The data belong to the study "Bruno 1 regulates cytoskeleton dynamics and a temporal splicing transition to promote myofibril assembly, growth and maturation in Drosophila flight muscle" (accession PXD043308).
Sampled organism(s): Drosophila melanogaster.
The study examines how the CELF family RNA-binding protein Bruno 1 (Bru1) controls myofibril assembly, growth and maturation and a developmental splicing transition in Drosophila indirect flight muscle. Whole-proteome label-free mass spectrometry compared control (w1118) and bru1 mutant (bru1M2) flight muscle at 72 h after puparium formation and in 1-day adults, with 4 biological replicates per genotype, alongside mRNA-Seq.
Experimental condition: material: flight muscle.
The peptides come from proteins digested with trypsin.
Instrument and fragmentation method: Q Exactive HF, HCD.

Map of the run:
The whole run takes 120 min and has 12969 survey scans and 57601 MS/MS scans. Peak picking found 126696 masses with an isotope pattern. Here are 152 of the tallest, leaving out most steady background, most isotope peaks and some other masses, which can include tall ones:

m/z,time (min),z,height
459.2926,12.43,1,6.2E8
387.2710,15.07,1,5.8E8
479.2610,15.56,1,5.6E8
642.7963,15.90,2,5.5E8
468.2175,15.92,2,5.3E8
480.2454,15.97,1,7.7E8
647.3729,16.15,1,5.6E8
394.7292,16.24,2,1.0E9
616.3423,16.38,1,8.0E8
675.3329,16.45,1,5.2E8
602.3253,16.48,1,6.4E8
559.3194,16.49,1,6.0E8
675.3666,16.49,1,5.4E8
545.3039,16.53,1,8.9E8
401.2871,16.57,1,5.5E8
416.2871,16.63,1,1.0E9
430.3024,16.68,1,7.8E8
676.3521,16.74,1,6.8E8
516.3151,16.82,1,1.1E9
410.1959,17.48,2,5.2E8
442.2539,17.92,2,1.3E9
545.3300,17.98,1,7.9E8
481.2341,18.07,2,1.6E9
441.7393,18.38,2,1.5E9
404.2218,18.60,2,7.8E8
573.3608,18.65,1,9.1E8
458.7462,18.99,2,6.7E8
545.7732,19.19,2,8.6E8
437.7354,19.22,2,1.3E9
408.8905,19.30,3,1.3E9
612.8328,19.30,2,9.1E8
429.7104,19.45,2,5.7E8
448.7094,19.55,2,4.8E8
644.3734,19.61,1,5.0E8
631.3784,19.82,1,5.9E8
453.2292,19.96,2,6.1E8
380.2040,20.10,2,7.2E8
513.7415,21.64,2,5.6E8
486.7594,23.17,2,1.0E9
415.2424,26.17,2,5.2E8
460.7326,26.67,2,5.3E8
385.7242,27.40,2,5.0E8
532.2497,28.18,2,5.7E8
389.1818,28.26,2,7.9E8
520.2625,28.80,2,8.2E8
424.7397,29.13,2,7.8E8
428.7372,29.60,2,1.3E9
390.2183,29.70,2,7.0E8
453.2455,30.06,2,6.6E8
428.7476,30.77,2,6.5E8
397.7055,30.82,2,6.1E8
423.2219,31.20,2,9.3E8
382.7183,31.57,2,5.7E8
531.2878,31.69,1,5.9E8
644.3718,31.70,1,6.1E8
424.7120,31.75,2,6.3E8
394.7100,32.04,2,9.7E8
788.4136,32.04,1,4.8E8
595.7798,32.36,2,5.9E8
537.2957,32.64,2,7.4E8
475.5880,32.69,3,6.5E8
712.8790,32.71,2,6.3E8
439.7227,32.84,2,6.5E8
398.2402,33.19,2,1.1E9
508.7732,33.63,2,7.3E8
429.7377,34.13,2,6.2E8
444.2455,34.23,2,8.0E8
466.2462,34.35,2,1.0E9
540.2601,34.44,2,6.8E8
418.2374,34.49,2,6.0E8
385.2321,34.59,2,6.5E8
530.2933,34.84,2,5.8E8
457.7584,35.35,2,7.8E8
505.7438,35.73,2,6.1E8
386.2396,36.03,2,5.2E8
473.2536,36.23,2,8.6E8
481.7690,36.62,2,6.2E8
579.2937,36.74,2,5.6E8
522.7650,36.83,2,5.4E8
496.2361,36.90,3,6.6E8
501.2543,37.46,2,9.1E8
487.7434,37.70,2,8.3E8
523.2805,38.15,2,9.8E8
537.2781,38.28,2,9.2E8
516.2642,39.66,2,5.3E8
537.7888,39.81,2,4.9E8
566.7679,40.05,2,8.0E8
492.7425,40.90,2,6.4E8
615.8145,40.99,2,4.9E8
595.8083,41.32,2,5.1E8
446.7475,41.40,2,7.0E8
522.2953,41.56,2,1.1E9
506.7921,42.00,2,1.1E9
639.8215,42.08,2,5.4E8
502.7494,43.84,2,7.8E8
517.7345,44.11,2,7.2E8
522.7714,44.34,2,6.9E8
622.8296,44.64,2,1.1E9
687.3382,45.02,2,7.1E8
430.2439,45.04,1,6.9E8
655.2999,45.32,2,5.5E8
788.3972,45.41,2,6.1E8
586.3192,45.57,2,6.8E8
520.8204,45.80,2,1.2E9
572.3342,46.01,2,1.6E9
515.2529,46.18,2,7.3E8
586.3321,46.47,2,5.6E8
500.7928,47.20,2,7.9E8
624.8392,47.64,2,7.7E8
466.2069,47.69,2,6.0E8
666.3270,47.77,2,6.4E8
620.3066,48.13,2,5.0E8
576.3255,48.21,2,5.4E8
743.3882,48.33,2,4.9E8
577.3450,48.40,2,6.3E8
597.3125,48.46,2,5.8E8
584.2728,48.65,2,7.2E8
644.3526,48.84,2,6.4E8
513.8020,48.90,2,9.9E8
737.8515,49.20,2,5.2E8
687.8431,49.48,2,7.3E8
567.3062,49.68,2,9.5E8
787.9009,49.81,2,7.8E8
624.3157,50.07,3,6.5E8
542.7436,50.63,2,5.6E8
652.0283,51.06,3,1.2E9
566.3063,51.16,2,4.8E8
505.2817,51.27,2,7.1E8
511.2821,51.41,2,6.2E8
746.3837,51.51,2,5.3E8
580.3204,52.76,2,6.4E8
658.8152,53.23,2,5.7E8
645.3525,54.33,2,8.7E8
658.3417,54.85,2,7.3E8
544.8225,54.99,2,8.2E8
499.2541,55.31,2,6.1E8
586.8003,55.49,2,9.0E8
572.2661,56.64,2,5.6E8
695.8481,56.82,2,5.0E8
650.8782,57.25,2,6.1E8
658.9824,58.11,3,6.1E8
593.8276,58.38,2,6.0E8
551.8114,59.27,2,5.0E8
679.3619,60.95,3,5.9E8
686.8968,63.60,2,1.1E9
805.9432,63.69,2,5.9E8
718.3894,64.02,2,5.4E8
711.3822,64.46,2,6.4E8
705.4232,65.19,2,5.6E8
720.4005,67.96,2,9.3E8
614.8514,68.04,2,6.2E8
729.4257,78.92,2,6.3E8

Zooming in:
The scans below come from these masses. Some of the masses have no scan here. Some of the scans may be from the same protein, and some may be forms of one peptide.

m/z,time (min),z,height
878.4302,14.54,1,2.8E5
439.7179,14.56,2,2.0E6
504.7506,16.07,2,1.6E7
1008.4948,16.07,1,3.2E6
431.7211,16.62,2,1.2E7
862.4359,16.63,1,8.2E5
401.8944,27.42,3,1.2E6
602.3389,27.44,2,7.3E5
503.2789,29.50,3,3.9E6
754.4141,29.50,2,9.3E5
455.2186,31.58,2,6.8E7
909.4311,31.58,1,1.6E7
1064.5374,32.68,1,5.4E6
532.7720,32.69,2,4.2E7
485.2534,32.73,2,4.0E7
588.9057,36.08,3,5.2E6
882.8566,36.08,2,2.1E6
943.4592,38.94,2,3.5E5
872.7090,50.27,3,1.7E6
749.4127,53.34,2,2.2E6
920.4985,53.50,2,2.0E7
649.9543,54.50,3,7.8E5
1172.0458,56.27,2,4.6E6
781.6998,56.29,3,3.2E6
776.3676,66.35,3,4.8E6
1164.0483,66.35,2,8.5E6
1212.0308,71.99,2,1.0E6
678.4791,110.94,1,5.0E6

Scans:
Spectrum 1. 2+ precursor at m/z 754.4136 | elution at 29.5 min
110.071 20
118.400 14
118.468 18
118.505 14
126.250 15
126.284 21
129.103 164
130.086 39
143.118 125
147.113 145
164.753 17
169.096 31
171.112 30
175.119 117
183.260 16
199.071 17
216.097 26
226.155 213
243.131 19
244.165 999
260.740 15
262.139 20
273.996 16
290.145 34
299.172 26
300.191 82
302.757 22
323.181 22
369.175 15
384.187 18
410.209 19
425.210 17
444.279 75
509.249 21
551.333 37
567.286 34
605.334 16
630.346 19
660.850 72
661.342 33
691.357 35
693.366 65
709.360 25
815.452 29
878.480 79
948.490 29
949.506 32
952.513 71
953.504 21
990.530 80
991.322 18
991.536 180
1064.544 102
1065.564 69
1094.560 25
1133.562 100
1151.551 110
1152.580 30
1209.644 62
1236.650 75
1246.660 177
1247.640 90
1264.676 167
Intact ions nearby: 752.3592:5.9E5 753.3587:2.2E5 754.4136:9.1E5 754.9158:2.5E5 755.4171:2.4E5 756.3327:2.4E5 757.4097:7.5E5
Peak labels: 147.113 is y1 +K; 244.165 is y2 +P; 444.279 is y4 +SI; 630.346 is y6 +AD; 815.452 is y7 +K(+57.02); 952.513 is y8 +H; 1209.644 is y11 +SGL; 605.334 is y11^2; 171.112 is b2 +AV; 299.172 is b3 +Q; 693.366 is b7; 878.480 is b8 +K(+57.02); 949.506 is b9 +A; 1064.544 is b10 +D; 1264.676 is b12 +SI; 129.103 is y1-18; 130.086 is y1-17; 226.155 is y2-18; 660.850 is y12-17^2; 369.175 is b4-17; 425.210 is b5-18; 1133.562 is b11-18; 567.286 is b11-18^2; 1246.660 is b12-18; 1247.640 is b12-17; 143.118 is a2; 216.097 is QS internal; 323.181 is HK(+57.02) internal; 509.249 is HK(+57.02)AD internal; 110.071 is immonium H
Candidate: AVQSGLHK(+57.02)ADSIPK
P(correct): 90%

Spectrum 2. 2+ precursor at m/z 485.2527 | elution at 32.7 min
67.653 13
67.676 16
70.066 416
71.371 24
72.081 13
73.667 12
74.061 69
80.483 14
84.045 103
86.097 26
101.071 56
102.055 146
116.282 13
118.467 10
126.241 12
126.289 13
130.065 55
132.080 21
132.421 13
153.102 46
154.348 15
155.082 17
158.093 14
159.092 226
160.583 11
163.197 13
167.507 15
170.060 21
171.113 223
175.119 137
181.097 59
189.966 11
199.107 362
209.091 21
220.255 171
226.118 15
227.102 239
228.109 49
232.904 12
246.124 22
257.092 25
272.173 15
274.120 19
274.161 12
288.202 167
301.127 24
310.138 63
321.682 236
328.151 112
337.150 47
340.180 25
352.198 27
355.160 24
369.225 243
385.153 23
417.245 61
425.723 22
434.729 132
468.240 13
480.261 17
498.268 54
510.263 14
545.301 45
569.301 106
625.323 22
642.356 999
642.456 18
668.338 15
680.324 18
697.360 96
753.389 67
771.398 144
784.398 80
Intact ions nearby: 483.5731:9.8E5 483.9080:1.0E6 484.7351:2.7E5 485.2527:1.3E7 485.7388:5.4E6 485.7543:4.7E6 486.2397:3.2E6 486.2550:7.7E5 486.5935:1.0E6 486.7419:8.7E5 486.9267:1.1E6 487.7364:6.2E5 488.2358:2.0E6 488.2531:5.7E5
Peak labels: 175.119 is y1 +R; 288.202 is y2 +L; 417.245 is y3 +E; 545.301 is y4 +Q; 642.356 is y5 +P; 321.682 is y5^2; 771.398 is y6 +E; 434.729 is y7^2 +P; 199.107 is b2 +TP; 328.151 is b3 +E; 158.093 is y1-17; 753.389 is y6-18; 425.723 is y7-18^2; 181.097 is b2-18; 310.138 is b3-18; 74.061 is a1; 171.113 is a2; 209.091 is PE-18 internal; 226.118 is PQ internal; 227.102 is PE internal; 337.150 is EPQ-18 internal; 355.160 is EPQ internal; 70.066 is immonium P; 84.045 is immonium E-18; 86.097 is immonium L/I; 101.071 is immonium Q; 102.055 is immonium E
Candidate: TPEPQELR
P(correct): 99%
Likely also present: WSQAEPPR [z=2] - 272.173 is y2; 274.120 is b2; 369.225 is y3; 498.268 is y4; 569.301 is y5; 697.360 is y6; 784.398 is y7

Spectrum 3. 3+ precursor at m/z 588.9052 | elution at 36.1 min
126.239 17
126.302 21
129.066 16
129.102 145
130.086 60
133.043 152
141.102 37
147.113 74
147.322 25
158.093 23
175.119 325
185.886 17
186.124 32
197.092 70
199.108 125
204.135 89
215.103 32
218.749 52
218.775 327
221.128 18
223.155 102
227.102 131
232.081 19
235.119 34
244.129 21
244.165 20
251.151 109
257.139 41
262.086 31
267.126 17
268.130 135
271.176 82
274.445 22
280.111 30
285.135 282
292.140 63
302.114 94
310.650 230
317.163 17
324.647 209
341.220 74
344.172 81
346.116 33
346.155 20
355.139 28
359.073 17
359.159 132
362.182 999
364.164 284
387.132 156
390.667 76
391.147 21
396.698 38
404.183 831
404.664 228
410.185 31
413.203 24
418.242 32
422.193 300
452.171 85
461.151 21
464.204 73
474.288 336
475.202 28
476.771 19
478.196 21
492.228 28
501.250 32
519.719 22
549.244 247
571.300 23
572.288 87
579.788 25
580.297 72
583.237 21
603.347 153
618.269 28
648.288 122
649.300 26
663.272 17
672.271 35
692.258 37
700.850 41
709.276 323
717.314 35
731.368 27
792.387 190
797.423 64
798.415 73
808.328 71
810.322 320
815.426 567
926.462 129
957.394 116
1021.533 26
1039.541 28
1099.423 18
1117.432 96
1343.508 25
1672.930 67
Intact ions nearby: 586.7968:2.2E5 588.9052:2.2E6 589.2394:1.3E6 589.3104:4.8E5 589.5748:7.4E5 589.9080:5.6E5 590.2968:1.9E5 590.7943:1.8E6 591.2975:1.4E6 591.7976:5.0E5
Peak labels: 147.113 is y1 +K; 204.135 is y2 +G; 364.164 is y3 +C(+57.02); 492.228 is y4 +Q; 549.244 is y5 +G; 709.276 is y6 +C(+57.02); 355.139 is y6^2; 810.322 is y7 +T; 957.394 is y8 +F; 1117.432 is y9 +C(+57.02); 1343.508 is y11 +PE; 672.271 is y11^2; 285.135 is b2 +HF; 422.193 is b3 +H; 648.288 is b5 +PE; 324.647 is b5^2; 808.328 is b6 +C(+57.02); 404.664 is b6^2; 478.196 is b7^2 +F; 129.102 is y1-18; 130.086 is y1-17; 186.124 is y2-18; 346.155 is y3-18; 475.202 is y4-17; 692.258 is y6-17; 1099.423 is y9-18; 267.126 is b2-18; 404.183 is b3-18; 519.719 is b8-18^2; 257.139 is a2; 583.237 is parent-17^3; 346.116 is C(+57.02)GQ internal; 387.132 is PEC(+57.02) internal; 133.043 is immonium C(cam)
Candidate: HFHPEC(+57.02)FTC(+57.02)GQC(+57.02)GK
P(correct): 99%

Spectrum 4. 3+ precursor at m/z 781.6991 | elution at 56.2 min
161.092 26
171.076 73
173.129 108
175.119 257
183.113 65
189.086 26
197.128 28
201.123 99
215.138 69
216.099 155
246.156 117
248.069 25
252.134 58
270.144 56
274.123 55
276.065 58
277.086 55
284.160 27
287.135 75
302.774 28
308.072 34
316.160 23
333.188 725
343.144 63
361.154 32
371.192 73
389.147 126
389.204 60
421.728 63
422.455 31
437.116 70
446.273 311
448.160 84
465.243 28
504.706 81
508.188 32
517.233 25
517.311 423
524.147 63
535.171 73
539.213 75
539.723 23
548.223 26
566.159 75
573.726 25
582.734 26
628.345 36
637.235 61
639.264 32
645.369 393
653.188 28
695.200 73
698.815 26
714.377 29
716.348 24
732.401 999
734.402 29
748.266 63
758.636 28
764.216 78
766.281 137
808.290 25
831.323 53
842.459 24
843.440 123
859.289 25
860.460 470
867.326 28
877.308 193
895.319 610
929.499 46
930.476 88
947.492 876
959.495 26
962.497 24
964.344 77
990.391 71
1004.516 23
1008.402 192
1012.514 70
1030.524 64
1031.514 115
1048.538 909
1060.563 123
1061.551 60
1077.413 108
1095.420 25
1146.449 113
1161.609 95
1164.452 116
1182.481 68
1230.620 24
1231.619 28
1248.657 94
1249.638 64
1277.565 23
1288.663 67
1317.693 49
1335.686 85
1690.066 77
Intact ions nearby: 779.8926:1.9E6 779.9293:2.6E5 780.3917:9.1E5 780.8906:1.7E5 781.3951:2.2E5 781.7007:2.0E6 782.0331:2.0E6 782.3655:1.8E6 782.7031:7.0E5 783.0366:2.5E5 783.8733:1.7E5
Peak labels: 175.119 is y1 +R; 246.156 is y2 +A; 333.188 is y3 +S; 446.273 is y4 +I; 517.311 is y5 +A; 645.369 is y6 +Q; 732.401 is y7 +S; 860.460 is y8 +Q; 947.492 is y9 +S; 1048.538 is y10 +T; 1248.657 is y12 +SL; 1335.686 is y13 +S; 201.123 is b2 +LS; 361.154 is b3 +C(+57.02); 508.188 is b4 +M(+15.99); 637.235 is b5 +E; 766.281 is b6 +E; 895.319 is b7 +E; 1008.402 is b8 +I; 316.160 is y3-17; 628.345 is y6-17; 843.440 is y8-17; 421.728 is y8-18^2; 465.243 is y9-18^2; 1030.524 is y10-18; 1031.514 is y10-17; 1231.619 is y12-17; 183.113 is b2-18; 343.144 is b3-18; 748.266 is b6-18; 831.323 is b7-64; 877.308 is b7-18; 990.391 is b8-18; 1164.452 is b10-18; 173.129 is a2; 867.326 is a7; 161.092 is TS-28 internal; 171.076 is TS-18 internal; 189.086 is TS internal; 197.128 is LT-18 internal; 215.138 is LT internal; 216.099 is SQ internal; 248.069 is SC(+57.02) internal; 277.086 is M(+15.99)E internal; 287.135 is SQA internal; 308.072 is C(+57.02)M(+15.99) internal; 389.204 is SSLT internal; 437.116 is C(+57.02)M(+15.99)E internal; 524.147 is SC(+57.02)M(+15.99)E internal; 535.171 is M(+15.99)EEE internal; 566.159 is C(+57.02)M(+15.99)EE internal
Candidate: LSC(+57.02)M(+15.99)EEEISSLTSQSQAISAR
P(correct): 99%

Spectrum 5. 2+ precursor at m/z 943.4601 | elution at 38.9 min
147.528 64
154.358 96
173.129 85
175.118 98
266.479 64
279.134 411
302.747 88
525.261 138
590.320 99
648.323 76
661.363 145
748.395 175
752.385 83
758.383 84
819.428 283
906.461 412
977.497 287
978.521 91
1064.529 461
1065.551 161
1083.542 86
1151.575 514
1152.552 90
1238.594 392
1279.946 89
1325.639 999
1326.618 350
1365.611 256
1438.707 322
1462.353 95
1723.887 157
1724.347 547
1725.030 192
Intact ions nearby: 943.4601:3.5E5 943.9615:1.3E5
Peak labels: 175.118 is y1 +R; 590.320 is y6; 661.363 is y7 +A; 748.395 is y8 +S; 819.428 is y9 +A; 906.461 is y10 +S; 977.497 is y11 +A; 1064.529 is y12 +S; 1151.575 is y13 +S; 1238.594 is y14 +S; 1325.639 is y15 +S; 1438.707 is y16 +L; 648.323 is b7; 1365.611 is b16-18
Candidate: ATTSSLSSSSASASASASVAR
P(correct): 99%

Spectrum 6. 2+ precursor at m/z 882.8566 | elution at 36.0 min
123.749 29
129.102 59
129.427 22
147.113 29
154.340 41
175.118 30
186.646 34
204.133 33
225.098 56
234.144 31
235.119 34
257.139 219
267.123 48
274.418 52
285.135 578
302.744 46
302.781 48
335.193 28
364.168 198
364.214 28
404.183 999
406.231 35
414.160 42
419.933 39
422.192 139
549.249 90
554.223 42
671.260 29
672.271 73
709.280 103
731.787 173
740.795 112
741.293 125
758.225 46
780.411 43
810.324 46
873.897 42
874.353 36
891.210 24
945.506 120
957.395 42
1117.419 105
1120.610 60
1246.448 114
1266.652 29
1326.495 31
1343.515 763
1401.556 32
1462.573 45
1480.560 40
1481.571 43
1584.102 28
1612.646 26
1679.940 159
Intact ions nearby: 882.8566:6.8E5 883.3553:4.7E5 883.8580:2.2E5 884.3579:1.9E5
Same neutral mass as scan 3, in a different charge state and at about the same time. The peaks in common include scan 3's y3, y5, y6, y7, y8, y9, y11 and y11^2.
Peak labels: 147.113 is y1 +K; 204.133 is y2 +G; 364.168 is y3 +C(+57.02); 549.249 is y5 +GQ; 709.280 is y6 +C(+57.02); 810.324 is y7 +T; 957.395 is y8 +F; 1117.419 is y9 +C(+57.02); 1246.448 is y10 +E; 1343.515 is y11 +P; 672.271 is y11^2; 1480.560 is y12 +H; 740.795 is y12^2; 285.135 is b2 +HF; 422.192 is b3 +H; 1401.556 is b11; 129.102 is y1-18; 1326.495 is y11-17; 1462.573 is y12-18; 731.787 is y12-18^2; 267.123 is b2-18; 404.183 is b3-18; 257.139 is a2; 874.353 is parent-17^2; 235.119 is HP internal; 741.293 is y12^2 iso1; 1481.571 is y12 iso1
Candidate: HFHPEC(+57.02)FTC(+57.02)GQC(+57.02)GK
P(correct): 99%

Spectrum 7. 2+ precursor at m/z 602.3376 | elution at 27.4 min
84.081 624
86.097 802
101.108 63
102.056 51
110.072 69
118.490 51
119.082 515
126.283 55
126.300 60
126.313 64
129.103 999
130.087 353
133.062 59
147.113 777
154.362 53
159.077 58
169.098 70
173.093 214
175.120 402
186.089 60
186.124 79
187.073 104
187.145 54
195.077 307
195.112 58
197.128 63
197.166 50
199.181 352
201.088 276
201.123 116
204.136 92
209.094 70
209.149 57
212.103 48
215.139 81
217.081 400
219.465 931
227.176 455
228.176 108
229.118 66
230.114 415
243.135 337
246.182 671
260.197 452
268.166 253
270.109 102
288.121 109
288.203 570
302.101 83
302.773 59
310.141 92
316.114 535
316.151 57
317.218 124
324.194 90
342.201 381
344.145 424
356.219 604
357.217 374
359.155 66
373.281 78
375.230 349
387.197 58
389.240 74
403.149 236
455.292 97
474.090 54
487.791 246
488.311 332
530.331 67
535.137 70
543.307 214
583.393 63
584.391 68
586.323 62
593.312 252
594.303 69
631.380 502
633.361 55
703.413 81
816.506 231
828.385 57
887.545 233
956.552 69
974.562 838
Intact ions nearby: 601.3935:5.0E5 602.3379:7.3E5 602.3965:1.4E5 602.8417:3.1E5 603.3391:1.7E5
Peak labels: 175.120 is y1 +R; 288.203 is y2 +I; 530.331 is y4 +IE; 631.380 is y5 +T; 816.506 is y6 +K(+57.02); 887.545 is y7 +A; 974.562 is y8 +S; 487.791 is y8^2; 230.114 is b2 +TQ; 956.552 is y8-18; 543.307 is y9-17^2; 212.103 is b2-18; 356.219 is IEI internal; 86.097 is immonium L/I; 102.056 is immonium E
Candidate: TQSAK(+57.02)TIEIR
P(correct): 90%

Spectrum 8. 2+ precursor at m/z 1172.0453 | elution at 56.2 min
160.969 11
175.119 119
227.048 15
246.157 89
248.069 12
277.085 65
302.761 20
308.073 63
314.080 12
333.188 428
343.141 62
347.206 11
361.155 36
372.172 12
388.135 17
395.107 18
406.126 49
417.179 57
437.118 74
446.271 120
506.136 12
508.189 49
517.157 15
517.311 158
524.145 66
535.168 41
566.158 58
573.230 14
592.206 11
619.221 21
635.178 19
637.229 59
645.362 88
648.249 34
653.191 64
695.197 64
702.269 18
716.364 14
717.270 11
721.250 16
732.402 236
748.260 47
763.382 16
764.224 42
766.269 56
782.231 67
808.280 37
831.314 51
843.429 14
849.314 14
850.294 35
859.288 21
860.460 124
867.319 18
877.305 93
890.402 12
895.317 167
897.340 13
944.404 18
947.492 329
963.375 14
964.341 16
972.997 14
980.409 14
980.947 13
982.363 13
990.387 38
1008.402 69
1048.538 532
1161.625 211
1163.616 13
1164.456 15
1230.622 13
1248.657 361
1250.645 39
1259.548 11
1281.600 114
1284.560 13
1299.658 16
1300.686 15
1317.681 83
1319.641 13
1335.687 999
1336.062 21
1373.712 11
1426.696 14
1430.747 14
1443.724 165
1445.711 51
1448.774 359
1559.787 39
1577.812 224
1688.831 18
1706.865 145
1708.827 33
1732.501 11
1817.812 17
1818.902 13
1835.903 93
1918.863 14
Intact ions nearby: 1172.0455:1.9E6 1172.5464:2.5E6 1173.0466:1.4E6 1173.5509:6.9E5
Same neutral mass as scan 4, at another charge and at about the same time. The peaks in common include scan 4's y5, y6, y7, y8, y9, y10, y12 and y13.
Peak labels: 175.119 is y1 +R; 246.157 is y2 +A; 333.188 is y3 +S; 446.271 is y4 +I; 517.311 is y5 +A; 645.362 is y6 +Q; 732.402 is y7 +S; 860.460 is y8 +Q; 947.492 is y9 +S; 1048.538 is y10 +T; 1161.625 is y11 +L; 1248.657 is y12 +S; 1335.687 is y13 +S; 1448.774 is y14 +I; 1577.812 is y15 +E; 1706.865 is y16 +E; 1835.903 is y17 +E; 361.155 is b3 +LSC(+57.02); 508.189 is b4 +M(+15.99); 637.229 is b5 +E; 766.269 is b6 +E; 895.317 is b7 +E; 1008.402 is b8 +I; 843.429 is y8-17; 1317.681 is y13-18; 1430.747 is y14-18; 1688.831 is y16-18; 343.141 is b3-18; 619.221 is b5-18; 748.260 is b6-18; 831.314 is b7-64; 877.305 is b7-18; 944.404 is b8-64; 990.387 is b8-18; 1164.456 is b10-18; 867.319 is a7; 980.409 is a8; 248.069 is SC(+57.02) internal; 277.085 is M(+15.99)E internal; 308.073 is C(+57.02)M(+15.99) internal; 388.135 is EEE internal; 395.107 is SC(+57.02)M(+15.99) internal; 406.126 is M(+15.99)EE internal; 437.118 is C(+57.02)M(+15.99)E internal; 524.145 is SC(+57.02)M(+15.99)E internal; 535.168 is M(+15.99)EEE internal; 566.158 is C(+57.02)M(+15.99)EE internal
Candidate: LSC(+57.02)M(+15.99)EEEISSLTSQSQAISAR
P(correct): 99%

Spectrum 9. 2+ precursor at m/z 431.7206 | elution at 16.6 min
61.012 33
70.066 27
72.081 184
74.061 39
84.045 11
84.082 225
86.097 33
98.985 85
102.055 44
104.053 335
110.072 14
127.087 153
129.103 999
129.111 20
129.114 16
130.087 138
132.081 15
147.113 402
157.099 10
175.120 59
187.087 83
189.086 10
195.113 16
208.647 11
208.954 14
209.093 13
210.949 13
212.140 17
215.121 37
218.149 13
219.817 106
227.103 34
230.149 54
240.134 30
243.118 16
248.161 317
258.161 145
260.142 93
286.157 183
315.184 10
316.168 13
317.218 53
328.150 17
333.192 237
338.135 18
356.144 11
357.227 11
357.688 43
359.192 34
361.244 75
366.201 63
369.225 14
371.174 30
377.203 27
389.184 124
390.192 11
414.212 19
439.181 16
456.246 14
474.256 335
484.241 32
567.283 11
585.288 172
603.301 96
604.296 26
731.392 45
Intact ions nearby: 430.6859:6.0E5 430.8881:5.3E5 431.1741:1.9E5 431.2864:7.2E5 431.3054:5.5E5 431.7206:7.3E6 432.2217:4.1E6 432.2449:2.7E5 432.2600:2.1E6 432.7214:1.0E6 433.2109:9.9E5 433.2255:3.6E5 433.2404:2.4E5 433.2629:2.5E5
Peak labels: 147.113 is y1 +K; 248.161 is y2 +T; 377.203 is y3 +E; 474.256 is y4 +P; 603.301 is y5 +E; 731.392 is y6 +K; 366.201 is y6^2; 260.142 is b2 +MK; 389.184 is b3 +E; 129.103 is y1-18; 130.087 is y1-17; 230.149 is y2-18; 359.192 is y3-18; 456.246 is y4-18; 585.288 is y5-18; 357.688 is y6-17^2; 243.118 is b2-17; 371.174 is b3-18; 209.093 is EP-18 internal; 227.103 is EP internal; 328.150 is PET internal; 338.135 is EPE-18 internal; 356.144 is EPE internal; 484.241 is KEPE internal; 70.066 is immonium P; 74.061 is immonium T; 84.045 is immonium E-18; 84.082 is immonium K-17; 102.055 is immonium E; 104.053 is immonium M
Candidate: MKEPETK
P(correct): 99%

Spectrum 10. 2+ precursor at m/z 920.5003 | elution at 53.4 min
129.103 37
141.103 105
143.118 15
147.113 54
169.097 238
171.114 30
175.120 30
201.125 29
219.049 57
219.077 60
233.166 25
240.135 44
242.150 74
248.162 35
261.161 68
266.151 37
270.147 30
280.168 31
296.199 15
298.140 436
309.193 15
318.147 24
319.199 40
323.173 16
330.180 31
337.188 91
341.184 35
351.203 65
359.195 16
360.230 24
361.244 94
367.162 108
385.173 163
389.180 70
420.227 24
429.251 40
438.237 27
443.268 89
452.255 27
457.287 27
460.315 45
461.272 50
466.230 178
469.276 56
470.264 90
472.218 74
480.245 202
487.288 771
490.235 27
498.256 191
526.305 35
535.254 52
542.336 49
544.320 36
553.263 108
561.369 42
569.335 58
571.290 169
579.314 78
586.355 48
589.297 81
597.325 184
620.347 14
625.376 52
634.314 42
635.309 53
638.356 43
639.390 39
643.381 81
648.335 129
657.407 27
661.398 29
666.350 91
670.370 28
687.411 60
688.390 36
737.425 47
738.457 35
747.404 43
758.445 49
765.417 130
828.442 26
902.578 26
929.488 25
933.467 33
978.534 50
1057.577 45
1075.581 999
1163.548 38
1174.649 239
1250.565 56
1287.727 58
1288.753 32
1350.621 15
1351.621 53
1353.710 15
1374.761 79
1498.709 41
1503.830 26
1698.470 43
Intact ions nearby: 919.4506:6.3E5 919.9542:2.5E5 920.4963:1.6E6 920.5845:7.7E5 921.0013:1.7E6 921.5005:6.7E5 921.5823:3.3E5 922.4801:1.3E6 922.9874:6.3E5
Peak labels: 147.113 is y1 +K; 248.162 is y2 +T; 319.199 is y3 +A; 487.288 is y5 +PA; 586.355 is y6 +V; 687.411 is y7 +T; 758.445 is y8 +A; 978.534 is y10 +GY; 1075.581 is y11 +P; 1174.649 is y12 +V; 1287.727 is y13 +I; 1374.761 is y14 +S; 1503.830 is y15 +E; 169.097 is b2 +PA; 266.151 is b3 +P; 337.188 is b4 +A; 466.230 is b5 +E; 553.263 is b6 +S; 666.350 is b7 +I; 765.417 is b8 +V; 1353.710 is b14; 129.103 is y1-18; 469.276 is y5-18; 470.264 is y5-17; 569.335 is y6-17; 670.370 is y7-17; 452.255 is y9-18^2; 1057.577 is y11-18; 579.314 is y12-17^2; 535.254 is b6-18; 648.335 is b7-18; 747.404 is b8-18; 141.103 is a2; 309.193 is a4; 438.237 is a5; 638.356 is a7; 737.425 is a8; 201.125 is SI internal; 240.135 is APA internal; 298.140 is PAE internal; 318.147 is PGY internal; 341.184 is PAAT internal; 385.173 is PAES internal; 389.180 is PGYA internal; 498.256 is PAESI internal; 589.297 is PGYATV internal; 597.325 is PAESIV internal
Candidate: PAPAESIVPGYATVPAATK
P(correct): 99%

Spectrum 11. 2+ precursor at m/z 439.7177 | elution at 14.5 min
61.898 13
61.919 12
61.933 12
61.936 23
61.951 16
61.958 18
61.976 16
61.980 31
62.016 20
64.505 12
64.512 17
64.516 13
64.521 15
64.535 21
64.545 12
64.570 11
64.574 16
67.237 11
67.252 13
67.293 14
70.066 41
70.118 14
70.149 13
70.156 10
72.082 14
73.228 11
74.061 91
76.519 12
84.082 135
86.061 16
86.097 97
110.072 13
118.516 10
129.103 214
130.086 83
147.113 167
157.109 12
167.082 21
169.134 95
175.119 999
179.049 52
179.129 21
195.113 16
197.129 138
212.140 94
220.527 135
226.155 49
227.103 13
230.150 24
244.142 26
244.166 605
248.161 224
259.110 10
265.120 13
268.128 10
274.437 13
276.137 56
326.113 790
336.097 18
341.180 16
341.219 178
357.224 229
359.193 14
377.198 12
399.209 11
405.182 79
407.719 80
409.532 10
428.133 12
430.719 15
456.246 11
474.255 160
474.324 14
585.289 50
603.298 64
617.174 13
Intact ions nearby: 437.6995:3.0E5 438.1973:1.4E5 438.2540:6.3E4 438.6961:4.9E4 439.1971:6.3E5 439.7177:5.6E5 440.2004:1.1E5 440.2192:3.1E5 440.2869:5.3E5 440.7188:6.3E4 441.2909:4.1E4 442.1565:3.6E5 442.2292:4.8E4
Compared with scan 9, the neutral mass is about 15.99 Da heavier. Shared peaks include that scan's y1, y2, y3, y4 and y5. Shifted by that mass: scan 9's b2 to 276.137, b3 to 405.182.
Peak labels: 147.113 is y1 +K; 248.161 is y2 +T; 377.198 is y3 +E; 474.255 is y4 +P; 603.298 is y5 +E; 276.137 is b2 +M(+15.99)K; 405.182 is b3 +E; 129.103 is y1-18; 130.086 is y1-17; 230.150 is y2-18; 359.193 is y3-18; 456.246 is y4-18; 585.289 is y5-18; 212.140 is b2-64; 259.110 is b2-17; 341.180 is b3-64; 407.719 is parent-64^2; 430.719 is parent-18^2; 70.066 is immonium P; 74.061 is immonium T; 84.082 is immonium K-17
Candidate: M(+15.99)KEPETK
P(correct): 99%

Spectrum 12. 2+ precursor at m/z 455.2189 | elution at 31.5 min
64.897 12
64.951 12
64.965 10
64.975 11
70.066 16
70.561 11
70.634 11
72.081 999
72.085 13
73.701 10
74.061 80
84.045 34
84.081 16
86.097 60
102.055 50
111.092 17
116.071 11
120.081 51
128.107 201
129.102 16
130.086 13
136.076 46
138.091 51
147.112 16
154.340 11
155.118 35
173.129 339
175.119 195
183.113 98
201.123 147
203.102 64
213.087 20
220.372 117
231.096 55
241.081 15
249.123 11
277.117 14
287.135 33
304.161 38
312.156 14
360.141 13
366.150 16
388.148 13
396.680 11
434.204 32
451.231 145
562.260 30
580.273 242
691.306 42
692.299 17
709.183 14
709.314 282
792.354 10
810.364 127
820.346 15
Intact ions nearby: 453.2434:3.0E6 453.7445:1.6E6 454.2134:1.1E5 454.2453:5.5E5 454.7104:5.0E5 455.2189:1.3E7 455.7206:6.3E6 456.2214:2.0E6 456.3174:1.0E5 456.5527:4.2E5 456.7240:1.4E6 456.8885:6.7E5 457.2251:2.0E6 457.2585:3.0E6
Peak labels: 175.119 is y1 +R; 304.161 is y2 +E; 451.231 is y3 +F; 580.273 is y4 +E; 709.314 is y5 +E; 810.364 is y6 +T; 201.123 is b2 +VT; 287.135 is y2-17; 434.204 is y3-17; 562.260 is y4-18; 691.306 is y5-18; 792.354 is y6-18; 396.680 is y6-18^2; 183.113 is b2-18; 312.156 is b3-18; 173.129 is a2; 203.102 is TE-28 internal; 213.087 is TE-18 internal; 231.096 is TE internal; 249.123 is EF-28 internal; 277.117 is EF internal; 360.141 is TEE internal; 72.081 is immonium V; 74.061 is immonium T; 84.045 is immonium E-18; 102.055 is immonium E; 120.081 is immonium F
Candidate: VTEEFER
P(correct): 99%

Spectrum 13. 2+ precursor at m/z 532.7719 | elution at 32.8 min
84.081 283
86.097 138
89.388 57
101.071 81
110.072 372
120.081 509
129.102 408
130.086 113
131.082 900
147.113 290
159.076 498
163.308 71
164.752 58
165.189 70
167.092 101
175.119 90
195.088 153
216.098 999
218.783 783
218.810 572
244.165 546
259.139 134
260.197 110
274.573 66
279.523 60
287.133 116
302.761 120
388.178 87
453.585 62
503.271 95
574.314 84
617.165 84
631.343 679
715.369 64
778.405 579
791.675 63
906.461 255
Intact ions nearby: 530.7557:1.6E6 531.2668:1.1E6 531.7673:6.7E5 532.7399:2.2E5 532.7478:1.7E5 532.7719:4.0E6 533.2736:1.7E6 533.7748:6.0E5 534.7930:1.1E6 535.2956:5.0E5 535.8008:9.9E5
Peak labels: 147.113 is y1 +K; 244.165 is y2 +P; 574.314 is y6; 631.343 is y7 +G; 778.405 is y8 +F; 906.461 is y10 +GA; 159.076 is b2 +SA; 216.098 is b3 +G; 287.133 is b4 +A; 129.102 is y1-18; 130.086 is y1-17; 131.082 is a2; 259.139 is a4; 84.081 is immonium K-17; 120.081 is immonium F
Candidate: SAGAFGATSAPK
P(correct): 99%

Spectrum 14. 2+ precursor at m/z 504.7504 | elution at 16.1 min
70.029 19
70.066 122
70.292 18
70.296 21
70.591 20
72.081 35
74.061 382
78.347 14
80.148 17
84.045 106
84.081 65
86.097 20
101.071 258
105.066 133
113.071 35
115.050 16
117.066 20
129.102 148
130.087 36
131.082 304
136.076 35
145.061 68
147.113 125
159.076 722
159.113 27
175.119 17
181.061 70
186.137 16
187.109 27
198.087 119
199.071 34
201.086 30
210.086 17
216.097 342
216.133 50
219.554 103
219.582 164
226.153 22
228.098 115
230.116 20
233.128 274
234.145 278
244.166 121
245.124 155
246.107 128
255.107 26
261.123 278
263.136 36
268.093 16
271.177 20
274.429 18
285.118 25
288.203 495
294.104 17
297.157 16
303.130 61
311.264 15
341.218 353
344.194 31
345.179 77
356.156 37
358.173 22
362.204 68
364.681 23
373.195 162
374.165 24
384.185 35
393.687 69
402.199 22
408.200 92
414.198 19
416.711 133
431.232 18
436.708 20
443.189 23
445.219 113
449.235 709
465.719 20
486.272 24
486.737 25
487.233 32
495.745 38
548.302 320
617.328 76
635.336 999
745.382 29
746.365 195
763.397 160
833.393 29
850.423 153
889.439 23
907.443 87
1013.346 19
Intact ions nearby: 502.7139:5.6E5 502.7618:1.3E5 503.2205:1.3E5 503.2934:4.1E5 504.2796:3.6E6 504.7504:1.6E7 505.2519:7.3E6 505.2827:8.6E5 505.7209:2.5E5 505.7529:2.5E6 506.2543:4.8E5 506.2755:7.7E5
Peak labels: 147.113 is y1 +K; 234.145 is y2 +S; 362.204 is y3 +Q; 449.235 is y4 +S; 548.302 is y5 +V; 635.336 is y6 +S; 763.397 is y7 +Q; 850.423 is y8 +S; 907.443 is y9 +G; 159.076 is b2 +TG; 246.107 is b3 +S; 374.165 is b4 +Q; 129.102 is y1-18; 130.087 is y1-17; 216.133 is y2-18; 344.194 is y3-18; 345.179 is y3-17; 431.232 is y4-18; 617.328 is y6-18; 745.382 is y7-18; 746.365 is y7-17; 373.195 is y7-18^2; 833.393 is y8-17; 416.711 is y8-18^2; 889.439 is y9-18; 445.219 is y9-18^2; 228.098 is b3-18; 356.156 is b4-18; 443.189 is b5-18; 74.061 is a1; 131.082 is a2; 495.745 is parent-18^2; 117.066 is GS-28 internal; 145.061 is GS internal; 159.113 is SV-28 internal; 187.109 is SV internal; 198.087 is SQ-18 internal; 216.097 is SQ internal; 285.118 is SQS-18 internal; 303.130 is SQS internal; 402.199 is SQSV internal; 72.081 is immonium V; 84.045 is immonium Q-17; 84.081 is immonium K-17; 101.071 is immonium Q
Candidate: TGSQSVSQSK
P(correct): 99%

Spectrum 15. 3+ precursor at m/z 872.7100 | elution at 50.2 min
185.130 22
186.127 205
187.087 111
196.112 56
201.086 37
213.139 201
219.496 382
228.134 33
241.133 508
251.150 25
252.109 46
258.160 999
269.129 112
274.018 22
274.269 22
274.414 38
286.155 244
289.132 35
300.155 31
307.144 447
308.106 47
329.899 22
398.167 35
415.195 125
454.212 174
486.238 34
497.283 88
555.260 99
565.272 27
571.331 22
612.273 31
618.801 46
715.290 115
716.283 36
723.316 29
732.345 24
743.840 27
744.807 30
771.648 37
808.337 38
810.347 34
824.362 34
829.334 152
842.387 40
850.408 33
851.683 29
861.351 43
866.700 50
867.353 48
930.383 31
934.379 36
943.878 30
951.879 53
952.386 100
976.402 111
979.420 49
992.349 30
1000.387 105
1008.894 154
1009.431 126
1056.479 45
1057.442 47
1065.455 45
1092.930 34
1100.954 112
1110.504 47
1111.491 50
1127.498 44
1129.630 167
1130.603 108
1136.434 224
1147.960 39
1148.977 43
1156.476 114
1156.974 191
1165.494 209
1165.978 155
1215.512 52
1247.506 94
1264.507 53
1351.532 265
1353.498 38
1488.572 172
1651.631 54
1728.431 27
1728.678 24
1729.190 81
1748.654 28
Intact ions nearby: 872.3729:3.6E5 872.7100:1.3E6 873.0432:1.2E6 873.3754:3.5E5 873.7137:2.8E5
Peak labels: 307.144 is y2 +C(+57.02)K; 454.212 is y3 +F; 555.260 is y4 +T; 715.290 is y5 +C(+57.02); 829.334 is y6 +N; 976.402 is y7 +F; 1136.434 is y8 +C(+57.02); 1264.507 is y9 +Q; 1351.532 is y10 +S; 1488.572 is y11 +H; 744.807 is y11^2; 1651.631 is y12 +Y; 951.879 is y14^2 +HN; 1008.894 is y15^2 +N; 1065.455 is y16^2 +L; 1100.954 is y17^2 +A; 1165.494 is y18^2 +E; 810.347 is y19^3 +V; 286.155 is b2 +WV; 415.195 is b3 +E; 486.238 is b4 +A; 850.408 is b7 +LNH; 289.132 is y2-18; 269.129 is y4-18^2; 1748.654 is y13-17; 1000.387 is y15-17^2; 1156.476 is y18-18^2; 1156.974 is y18-17^2; 1110.504 is b9-17; 258.160 is a2; 866.700 is parent-17^3; 185.130 is AL internal; 201.086 is EA internal; 228.134 is LN internal; 252.109 is NH internal; 300.155 is VEA internal; 308.106 is C(+57.02)F internal; 952.386 is y14^2 iso1
Candidate: WVEALNHNYHSQC(+57.02)FNC(+57.02)TFC(+57.02)K picked at isotope +1
P(correct): 99%

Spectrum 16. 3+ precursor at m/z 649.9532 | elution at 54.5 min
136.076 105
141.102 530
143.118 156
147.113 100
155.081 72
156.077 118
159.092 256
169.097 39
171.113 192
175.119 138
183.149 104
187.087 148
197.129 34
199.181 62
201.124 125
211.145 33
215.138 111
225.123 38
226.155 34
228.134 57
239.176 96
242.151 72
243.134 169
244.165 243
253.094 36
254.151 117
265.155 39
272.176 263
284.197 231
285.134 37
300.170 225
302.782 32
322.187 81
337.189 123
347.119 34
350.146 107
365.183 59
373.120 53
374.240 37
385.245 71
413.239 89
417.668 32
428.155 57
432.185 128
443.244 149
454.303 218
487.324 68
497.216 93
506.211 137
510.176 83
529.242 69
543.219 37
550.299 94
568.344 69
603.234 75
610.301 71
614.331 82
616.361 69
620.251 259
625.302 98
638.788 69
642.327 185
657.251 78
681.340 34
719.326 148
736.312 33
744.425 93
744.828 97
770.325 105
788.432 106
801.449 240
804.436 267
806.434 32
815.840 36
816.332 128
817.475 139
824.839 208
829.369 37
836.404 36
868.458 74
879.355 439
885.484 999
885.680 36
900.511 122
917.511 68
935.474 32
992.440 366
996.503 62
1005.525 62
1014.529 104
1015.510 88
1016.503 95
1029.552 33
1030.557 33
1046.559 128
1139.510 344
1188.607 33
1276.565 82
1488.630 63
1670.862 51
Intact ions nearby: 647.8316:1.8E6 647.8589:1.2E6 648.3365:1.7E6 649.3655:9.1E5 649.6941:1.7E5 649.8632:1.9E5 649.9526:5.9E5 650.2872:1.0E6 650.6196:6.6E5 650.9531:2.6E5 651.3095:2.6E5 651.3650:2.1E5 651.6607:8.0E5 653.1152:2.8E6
Peak labels: 175.119 is y1 +R; 506.211 is y4 +GNC(+57.02); 620.251 is y5 +N; 719.326 is y6 +V; 879.355 is y7 +C(+57.02); 992.440 is y8 +I; 1139.510 is y9 +F; 1276.565 is y10 +H; 638.788 is y10^2; 744.828 is y12^2 +PD; 824.839 is y13^2 +C(+57.02); 300.170 is b2 +IW; 603.234 is y5-17; 736.312 is y12-17^2; 815.840 is y13-18^2; 816.332 is y13-17^2; 272.176 is a2; 350.146 is PDH internal; 373.120 is C(+57.02)PD internal; 497.216 is PDHF internal; 510.176 is C(+57.02)PDH internal; 610.301 is PDHFI internal; 770.325 is PDHFIC(+57.02) internal; 159.092 is immonium W
Candidate: IWC(+57.02)PDHFIC(+57.02)VNGNC(+57.02)R
P(correct): 99%

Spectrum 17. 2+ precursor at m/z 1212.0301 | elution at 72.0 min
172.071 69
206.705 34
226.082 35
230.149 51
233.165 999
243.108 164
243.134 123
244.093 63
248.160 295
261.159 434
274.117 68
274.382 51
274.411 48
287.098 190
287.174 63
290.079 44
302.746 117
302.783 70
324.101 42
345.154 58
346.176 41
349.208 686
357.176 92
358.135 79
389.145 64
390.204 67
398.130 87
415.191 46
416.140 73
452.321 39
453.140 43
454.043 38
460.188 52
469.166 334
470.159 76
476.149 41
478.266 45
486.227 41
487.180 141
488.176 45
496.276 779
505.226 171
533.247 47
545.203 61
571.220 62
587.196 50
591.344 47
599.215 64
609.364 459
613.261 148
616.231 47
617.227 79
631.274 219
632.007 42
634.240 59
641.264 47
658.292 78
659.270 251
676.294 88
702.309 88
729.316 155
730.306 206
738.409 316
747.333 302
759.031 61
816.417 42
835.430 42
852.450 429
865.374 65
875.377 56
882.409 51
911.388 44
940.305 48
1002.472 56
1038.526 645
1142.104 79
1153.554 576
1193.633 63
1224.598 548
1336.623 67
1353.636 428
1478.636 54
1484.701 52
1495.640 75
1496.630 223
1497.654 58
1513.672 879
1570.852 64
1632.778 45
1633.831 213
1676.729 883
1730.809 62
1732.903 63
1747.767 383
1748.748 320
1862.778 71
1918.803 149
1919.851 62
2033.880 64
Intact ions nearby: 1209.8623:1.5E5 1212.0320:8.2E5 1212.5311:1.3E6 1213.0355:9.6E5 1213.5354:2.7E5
Peak labels: 248.160 is y2 +TK; 349.208 is y3 +T; 496.276 is y4 +F; 609.364 is y5 +L; 738.409 is y6 +E; 852.450 is y7 +N; 1038.526 is y8 +W; 1153.554 is y9 +D; 1224.598 is y10 +A; 1353.636 is y11 +E; 1513.672 is y12 +C(+57.02); 1676.729 is y13 +Y; 1747.767 is y14 +A; 1918.803 is y16 +GN; 2033.880 is y17 +D; 261.159 is b2 +FL; 390.204 is b3 +E; 505.226 is b4 +D; 676.294 is b6 +GN; 747.333 is b7 +A; 230.149 is y2-18; 478.266 is y4-18; 591.344 is y5-18; 835.430 is y7-17; 1336.623 is y11-17; 1495.640 is y12-18; 1496.630 is y12-17; 865.374 is y14-18^2; 658.292 is b6-18; 659.270 is b6-17; 729.316 is b7-18; 730.306 is b7-17; 233.165 is a2; 172.071 is GN internal; 226.082 is NE-18 internal; 243.108 is GNA internal; 243.134 is LE internal; 244.093 is NE internal; 287.098 is DGN internal; 290.079 is C(+57.02)E internal; 324.101 is YC(+57.02) internal; 357.176 is NEL internal; 358.135 is DGNA internal; 416.140 is EDGN internal; 545.203 is DWNE internal
Candidate: FLEDGNAYC(+57.02)EADWNELFTTK
P(correct): 99%

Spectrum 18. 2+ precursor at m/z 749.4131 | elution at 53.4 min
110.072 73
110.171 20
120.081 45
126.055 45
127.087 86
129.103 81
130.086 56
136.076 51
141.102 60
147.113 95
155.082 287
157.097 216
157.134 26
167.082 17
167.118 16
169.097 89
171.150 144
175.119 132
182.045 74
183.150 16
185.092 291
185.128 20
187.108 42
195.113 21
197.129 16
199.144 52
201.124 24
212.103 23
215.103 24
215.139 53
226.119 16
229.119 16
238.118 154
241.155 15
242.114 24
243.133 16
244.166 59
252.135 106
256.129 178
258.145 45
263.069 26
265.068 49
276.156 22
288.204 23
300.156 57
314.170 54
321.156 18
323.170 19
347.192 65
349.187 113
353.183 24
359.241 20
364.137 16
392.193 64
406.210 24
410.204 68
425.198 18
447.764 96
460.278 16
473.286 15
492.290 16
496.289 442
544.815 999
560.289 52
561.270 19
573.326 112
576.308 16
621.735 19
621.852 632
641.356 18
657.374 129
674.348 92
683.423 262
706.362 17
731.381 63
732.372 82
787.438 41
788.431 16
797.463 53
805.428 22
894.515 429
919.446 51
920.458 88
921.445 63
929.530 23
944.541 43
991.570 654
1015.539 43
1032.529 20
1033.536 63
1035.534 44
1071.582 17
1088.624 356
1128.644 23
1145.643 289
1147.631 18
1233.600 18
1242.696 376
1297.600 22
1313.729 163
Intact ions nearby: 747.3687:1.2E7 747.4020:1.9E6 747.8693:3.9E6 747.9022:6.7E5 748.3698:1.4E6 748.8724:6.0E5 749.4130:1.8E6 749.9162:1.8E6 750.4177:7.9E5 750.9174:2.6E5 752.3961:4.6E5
Peak labels: 175.119 is y1 +R; 288.204 is y2 +I; 359.241 is y3 +A; 473.286 is y4 +N; 683.423 is y6 +PL; 797.463 is y7 +N; 894.515 is y8 +P; 447.764 is y8^2; 991.570 is y9 +P; 496.289 is y9^2; 1088.624 is y10 +P; 544.815 is y10^2; 1145.643 is y11 +G; 573.326 is y11^2; 1242.696 is y12 +P; 621.852 is y12^2; 1313.729 is y13 +A; 657.374 is y13^2; 185.092 is b2 +SP; 256.129 is b3 +A; 353.183 is b4 +P; 410.204 is b5 +G; 167.082 is b2-18; 238.118 is b3-18; 392.193 is b5-18; 157.097 is a2; 127.087 is PG-28 internal; 141.102 is PA-28 internal; 155.082 is PG internal; 157.134 is AI-28 internal; 167.118 is PP-28 internal; 169.097 is PA internal; 185.128 is AI internal; 195.113 is PP internal; 212.103 is PN internal; 226.119 is APG internal; 252.135 is PGP internal; 323.170 is PAPG internal; 349.187 is PGPP internal; 406.210 is PPPN internal
Candidate: SPAPGPPPNPLNAIR
P(correct): 99%

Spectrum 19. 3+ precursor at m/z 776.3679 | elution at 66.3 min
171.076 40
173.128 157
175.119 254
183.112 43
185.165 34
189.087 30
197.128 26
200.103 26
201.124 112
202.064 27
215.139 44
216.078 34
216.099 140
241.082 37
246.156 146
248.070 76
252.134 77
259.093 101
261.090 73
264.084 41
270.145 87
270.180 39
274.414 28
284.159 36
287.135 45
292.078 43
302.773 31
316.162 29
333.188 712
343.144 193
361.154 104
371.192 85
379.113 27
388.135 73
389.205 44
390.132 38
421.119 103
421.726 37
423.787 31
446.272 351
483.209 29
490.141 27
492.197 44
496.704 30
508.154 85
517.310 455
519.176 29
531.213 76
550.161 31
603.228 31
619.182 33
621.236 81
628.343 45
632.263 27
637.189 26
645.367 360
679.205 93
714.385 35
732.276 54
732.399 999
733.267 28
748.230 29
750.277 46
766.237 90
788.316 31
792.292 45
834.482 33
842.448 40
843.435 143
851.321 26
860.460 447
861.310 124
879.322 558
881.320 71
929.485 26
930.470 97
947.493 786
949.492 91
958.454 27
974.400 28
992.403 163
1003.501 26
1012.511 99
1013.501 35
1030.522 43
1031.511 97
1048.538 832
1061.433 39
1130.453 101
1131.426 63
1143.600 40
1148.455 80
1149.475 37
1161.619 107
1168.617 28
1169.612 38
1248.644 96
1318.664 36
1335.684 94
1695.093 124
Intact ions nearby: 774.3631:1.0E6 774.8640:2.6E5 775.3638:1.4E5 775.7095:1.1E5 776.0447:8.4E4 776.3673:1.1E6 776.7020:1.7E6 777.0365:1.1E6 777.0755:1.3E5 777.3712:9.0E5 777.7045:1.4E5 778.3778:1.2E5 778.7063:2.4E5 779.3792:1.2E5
Compared with scan 4, this peptide measures about 15.99 Da lighter. Shared peaks include scan 4's y5, y6, y7, y8, y9, y10, y12 and y13. Moved by the same mass: that scan's b4 to 492.197, b5 to 621.236, b6 to 750.277, b7 to 879.322, b8 to 992.403.
Peak labels: 175.119 is y1 +R; 246.156 is y2 +A; 333.188 is y3 +S; 446.272 is y4 +I; 517.310 is y5 +A; 645.367 is y6 +Q; 732.399 is y7 +S; 860.460 is y8 +Q; 947.493 is y9 +S; 1048.538 is y10 +T; 1161.619 is y11 +L; 1248.644 is y12 +S; 1335.684 is y13 +S; 201.124 is b2 +LS; 361.154 is b3 +C(+57.02); 492.197 is b4 +M; 621.236 is b5 +E; 750.277 is b6 +E; 879.322 is b7 +E; 992.403 is b8 +I; 316.162 is y3-17; 628.343 is y6-17; 714.385 is y7-18; 842.448 is y8-18; 843.435 is y8-17; 421.726 is y8-18^2; 929.485 is y9-18; 930.470 is y9-17; 1030.522 is y10-18; 1031.511 is y10-17; 1318.664 is y13-17; 183.112 is b2-18; 343.144 is b3-18; 603.228 is b5-18; 732.276 is b6-18; 861.310 is b7-18; 974.400 is b8-18; 1061.433 is b9-18; 1148.455 is b10-18; 173.128 is a2; 851.321 is a7; 171.076 is TS-18 internal; 189.087 is TS internal; 197.128 is LT-18 internal; 200.103 is QA internal; 215.139 is LT internal; 216.099 is SQ internal; 241.082 is EE-18 internal; 248.070 is SC(+57.02) internal; 259.093 is EE internal; 261.090 is ME internal; 264.084 is C(+57.02)M-28 internal; 287.135 is SQA internal; 292.078 is C(+57.02)M internal; 379.113 is SC(+57.02)M internal; 388.135 is EEE internal; 389.205 is SSLT internal; 390.132 is MEE internal; 421.119 is C(+57.02)ME internal; 508.154 is SC(+57.02)ME internal; 519.176 is MEEE internal; 550.161 is C(+57.02)MEE internal
Candidate: LSC(+57.02)MEEEISSLTSQSQAISAR
P(correct): 99%

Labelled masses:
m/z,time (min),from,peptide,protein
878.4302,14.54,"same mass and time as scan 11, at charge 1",M(+15.99)KEPETK,Zasp52
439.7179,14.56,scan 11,M(+15.99)KEPETK,Zasp52
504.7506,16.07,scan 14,TGSQSVSQSK,Zasp52
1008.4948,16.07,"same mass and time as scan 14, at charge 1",TGSQSVSQSK,Zasp52
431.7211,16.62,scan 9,MKEPETK,Zasp52
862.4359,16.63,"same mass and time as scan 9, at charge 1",MKEPETK,Zasp52
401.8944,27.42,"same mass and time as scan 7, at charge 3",TQSAK(+57.02)TIEIR,Zasp52
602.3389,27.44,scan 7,TQSAK(+57.02)TIEIR,Zasp52
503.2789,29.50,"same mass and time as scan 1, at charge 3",AVQSGLHK(+57.02)ADSIPK,Zasp52
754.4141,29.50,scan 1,AVQSGLHK(+57.02)ADSIPK,Zasp52
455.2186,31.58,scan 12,VTEEFER,Zasp52
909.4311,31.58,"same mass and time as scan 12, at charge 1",VTEEFER,Zasp52
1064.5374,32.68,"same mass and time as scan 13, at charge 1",SAGAFGATSAPK,Zasp52
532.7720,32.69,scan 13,SAGAFGATSAPK,Zasp52
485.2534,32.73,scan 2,TPEPQELR,Zasp52
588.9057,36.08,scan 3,HFHPEC(+57.02)FTC(+57.02)GQC(+57.02)GK,Zasp52
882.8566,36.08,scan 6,HFHPEC(+57.02)FTC(+57.02)GQC(+57.02)GK,Zasp52
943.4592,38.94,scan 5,ATTSSLSSSSASASASASVAR,Zasp52
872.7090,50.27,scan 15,WVEALNHNYHSQC(+57.02)FNC(+57.02)TFC(+57.02)K picked at isotope +1,Zasp52
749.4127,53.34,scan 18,SPAPGPPPNPLNAIR,Zasp52
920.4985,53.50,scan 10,PAPAESIVPGYATVPAATK,Zasp52
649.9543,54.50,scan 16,IWC(+57.02)PDHFIC(+57.02)VNGNC(+57.02)R,Zasp52
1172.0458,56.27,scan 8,LSC(+57.02)M(+15.99)EEEISSLTSQSQAISAR,Zasp52
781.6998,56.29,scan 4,LSC(+57.02)M(+15.99)EEEISSLTSQSQAISAR,Zasp52
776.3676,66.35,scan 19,LSC(+57.02)MEEEISSLTSQSQAISAR,Zasp52
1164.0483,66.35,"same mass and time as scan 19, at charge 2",LSC(+57.02)MEEEISSLTSQSQAISAR,Zasp52
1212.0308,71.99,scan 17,FLEDGNAYC(+57.02)EADWNELFTTK,Zasp52
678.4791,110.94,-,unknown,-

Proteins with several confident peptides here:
- Scans 1, 2, 3, 4, 5, 6, 7, 8, 9, 10, 11, 12, 13, 14, 15, 16, 17, 18 and 19: 15 peptides of PDZ and LIM domain protein Zasp (Zasp52, A1ZA47). These scans cover residues 1391-1404, 1420-1427, 1561-1575, 1579-1585, 1680-1706, 1748-1768, 1793-1811, 1854-1874, 1990-2001, 2038-2052, 2099-2112, 2120-2139 and 2153-2172 of its 2194 residues.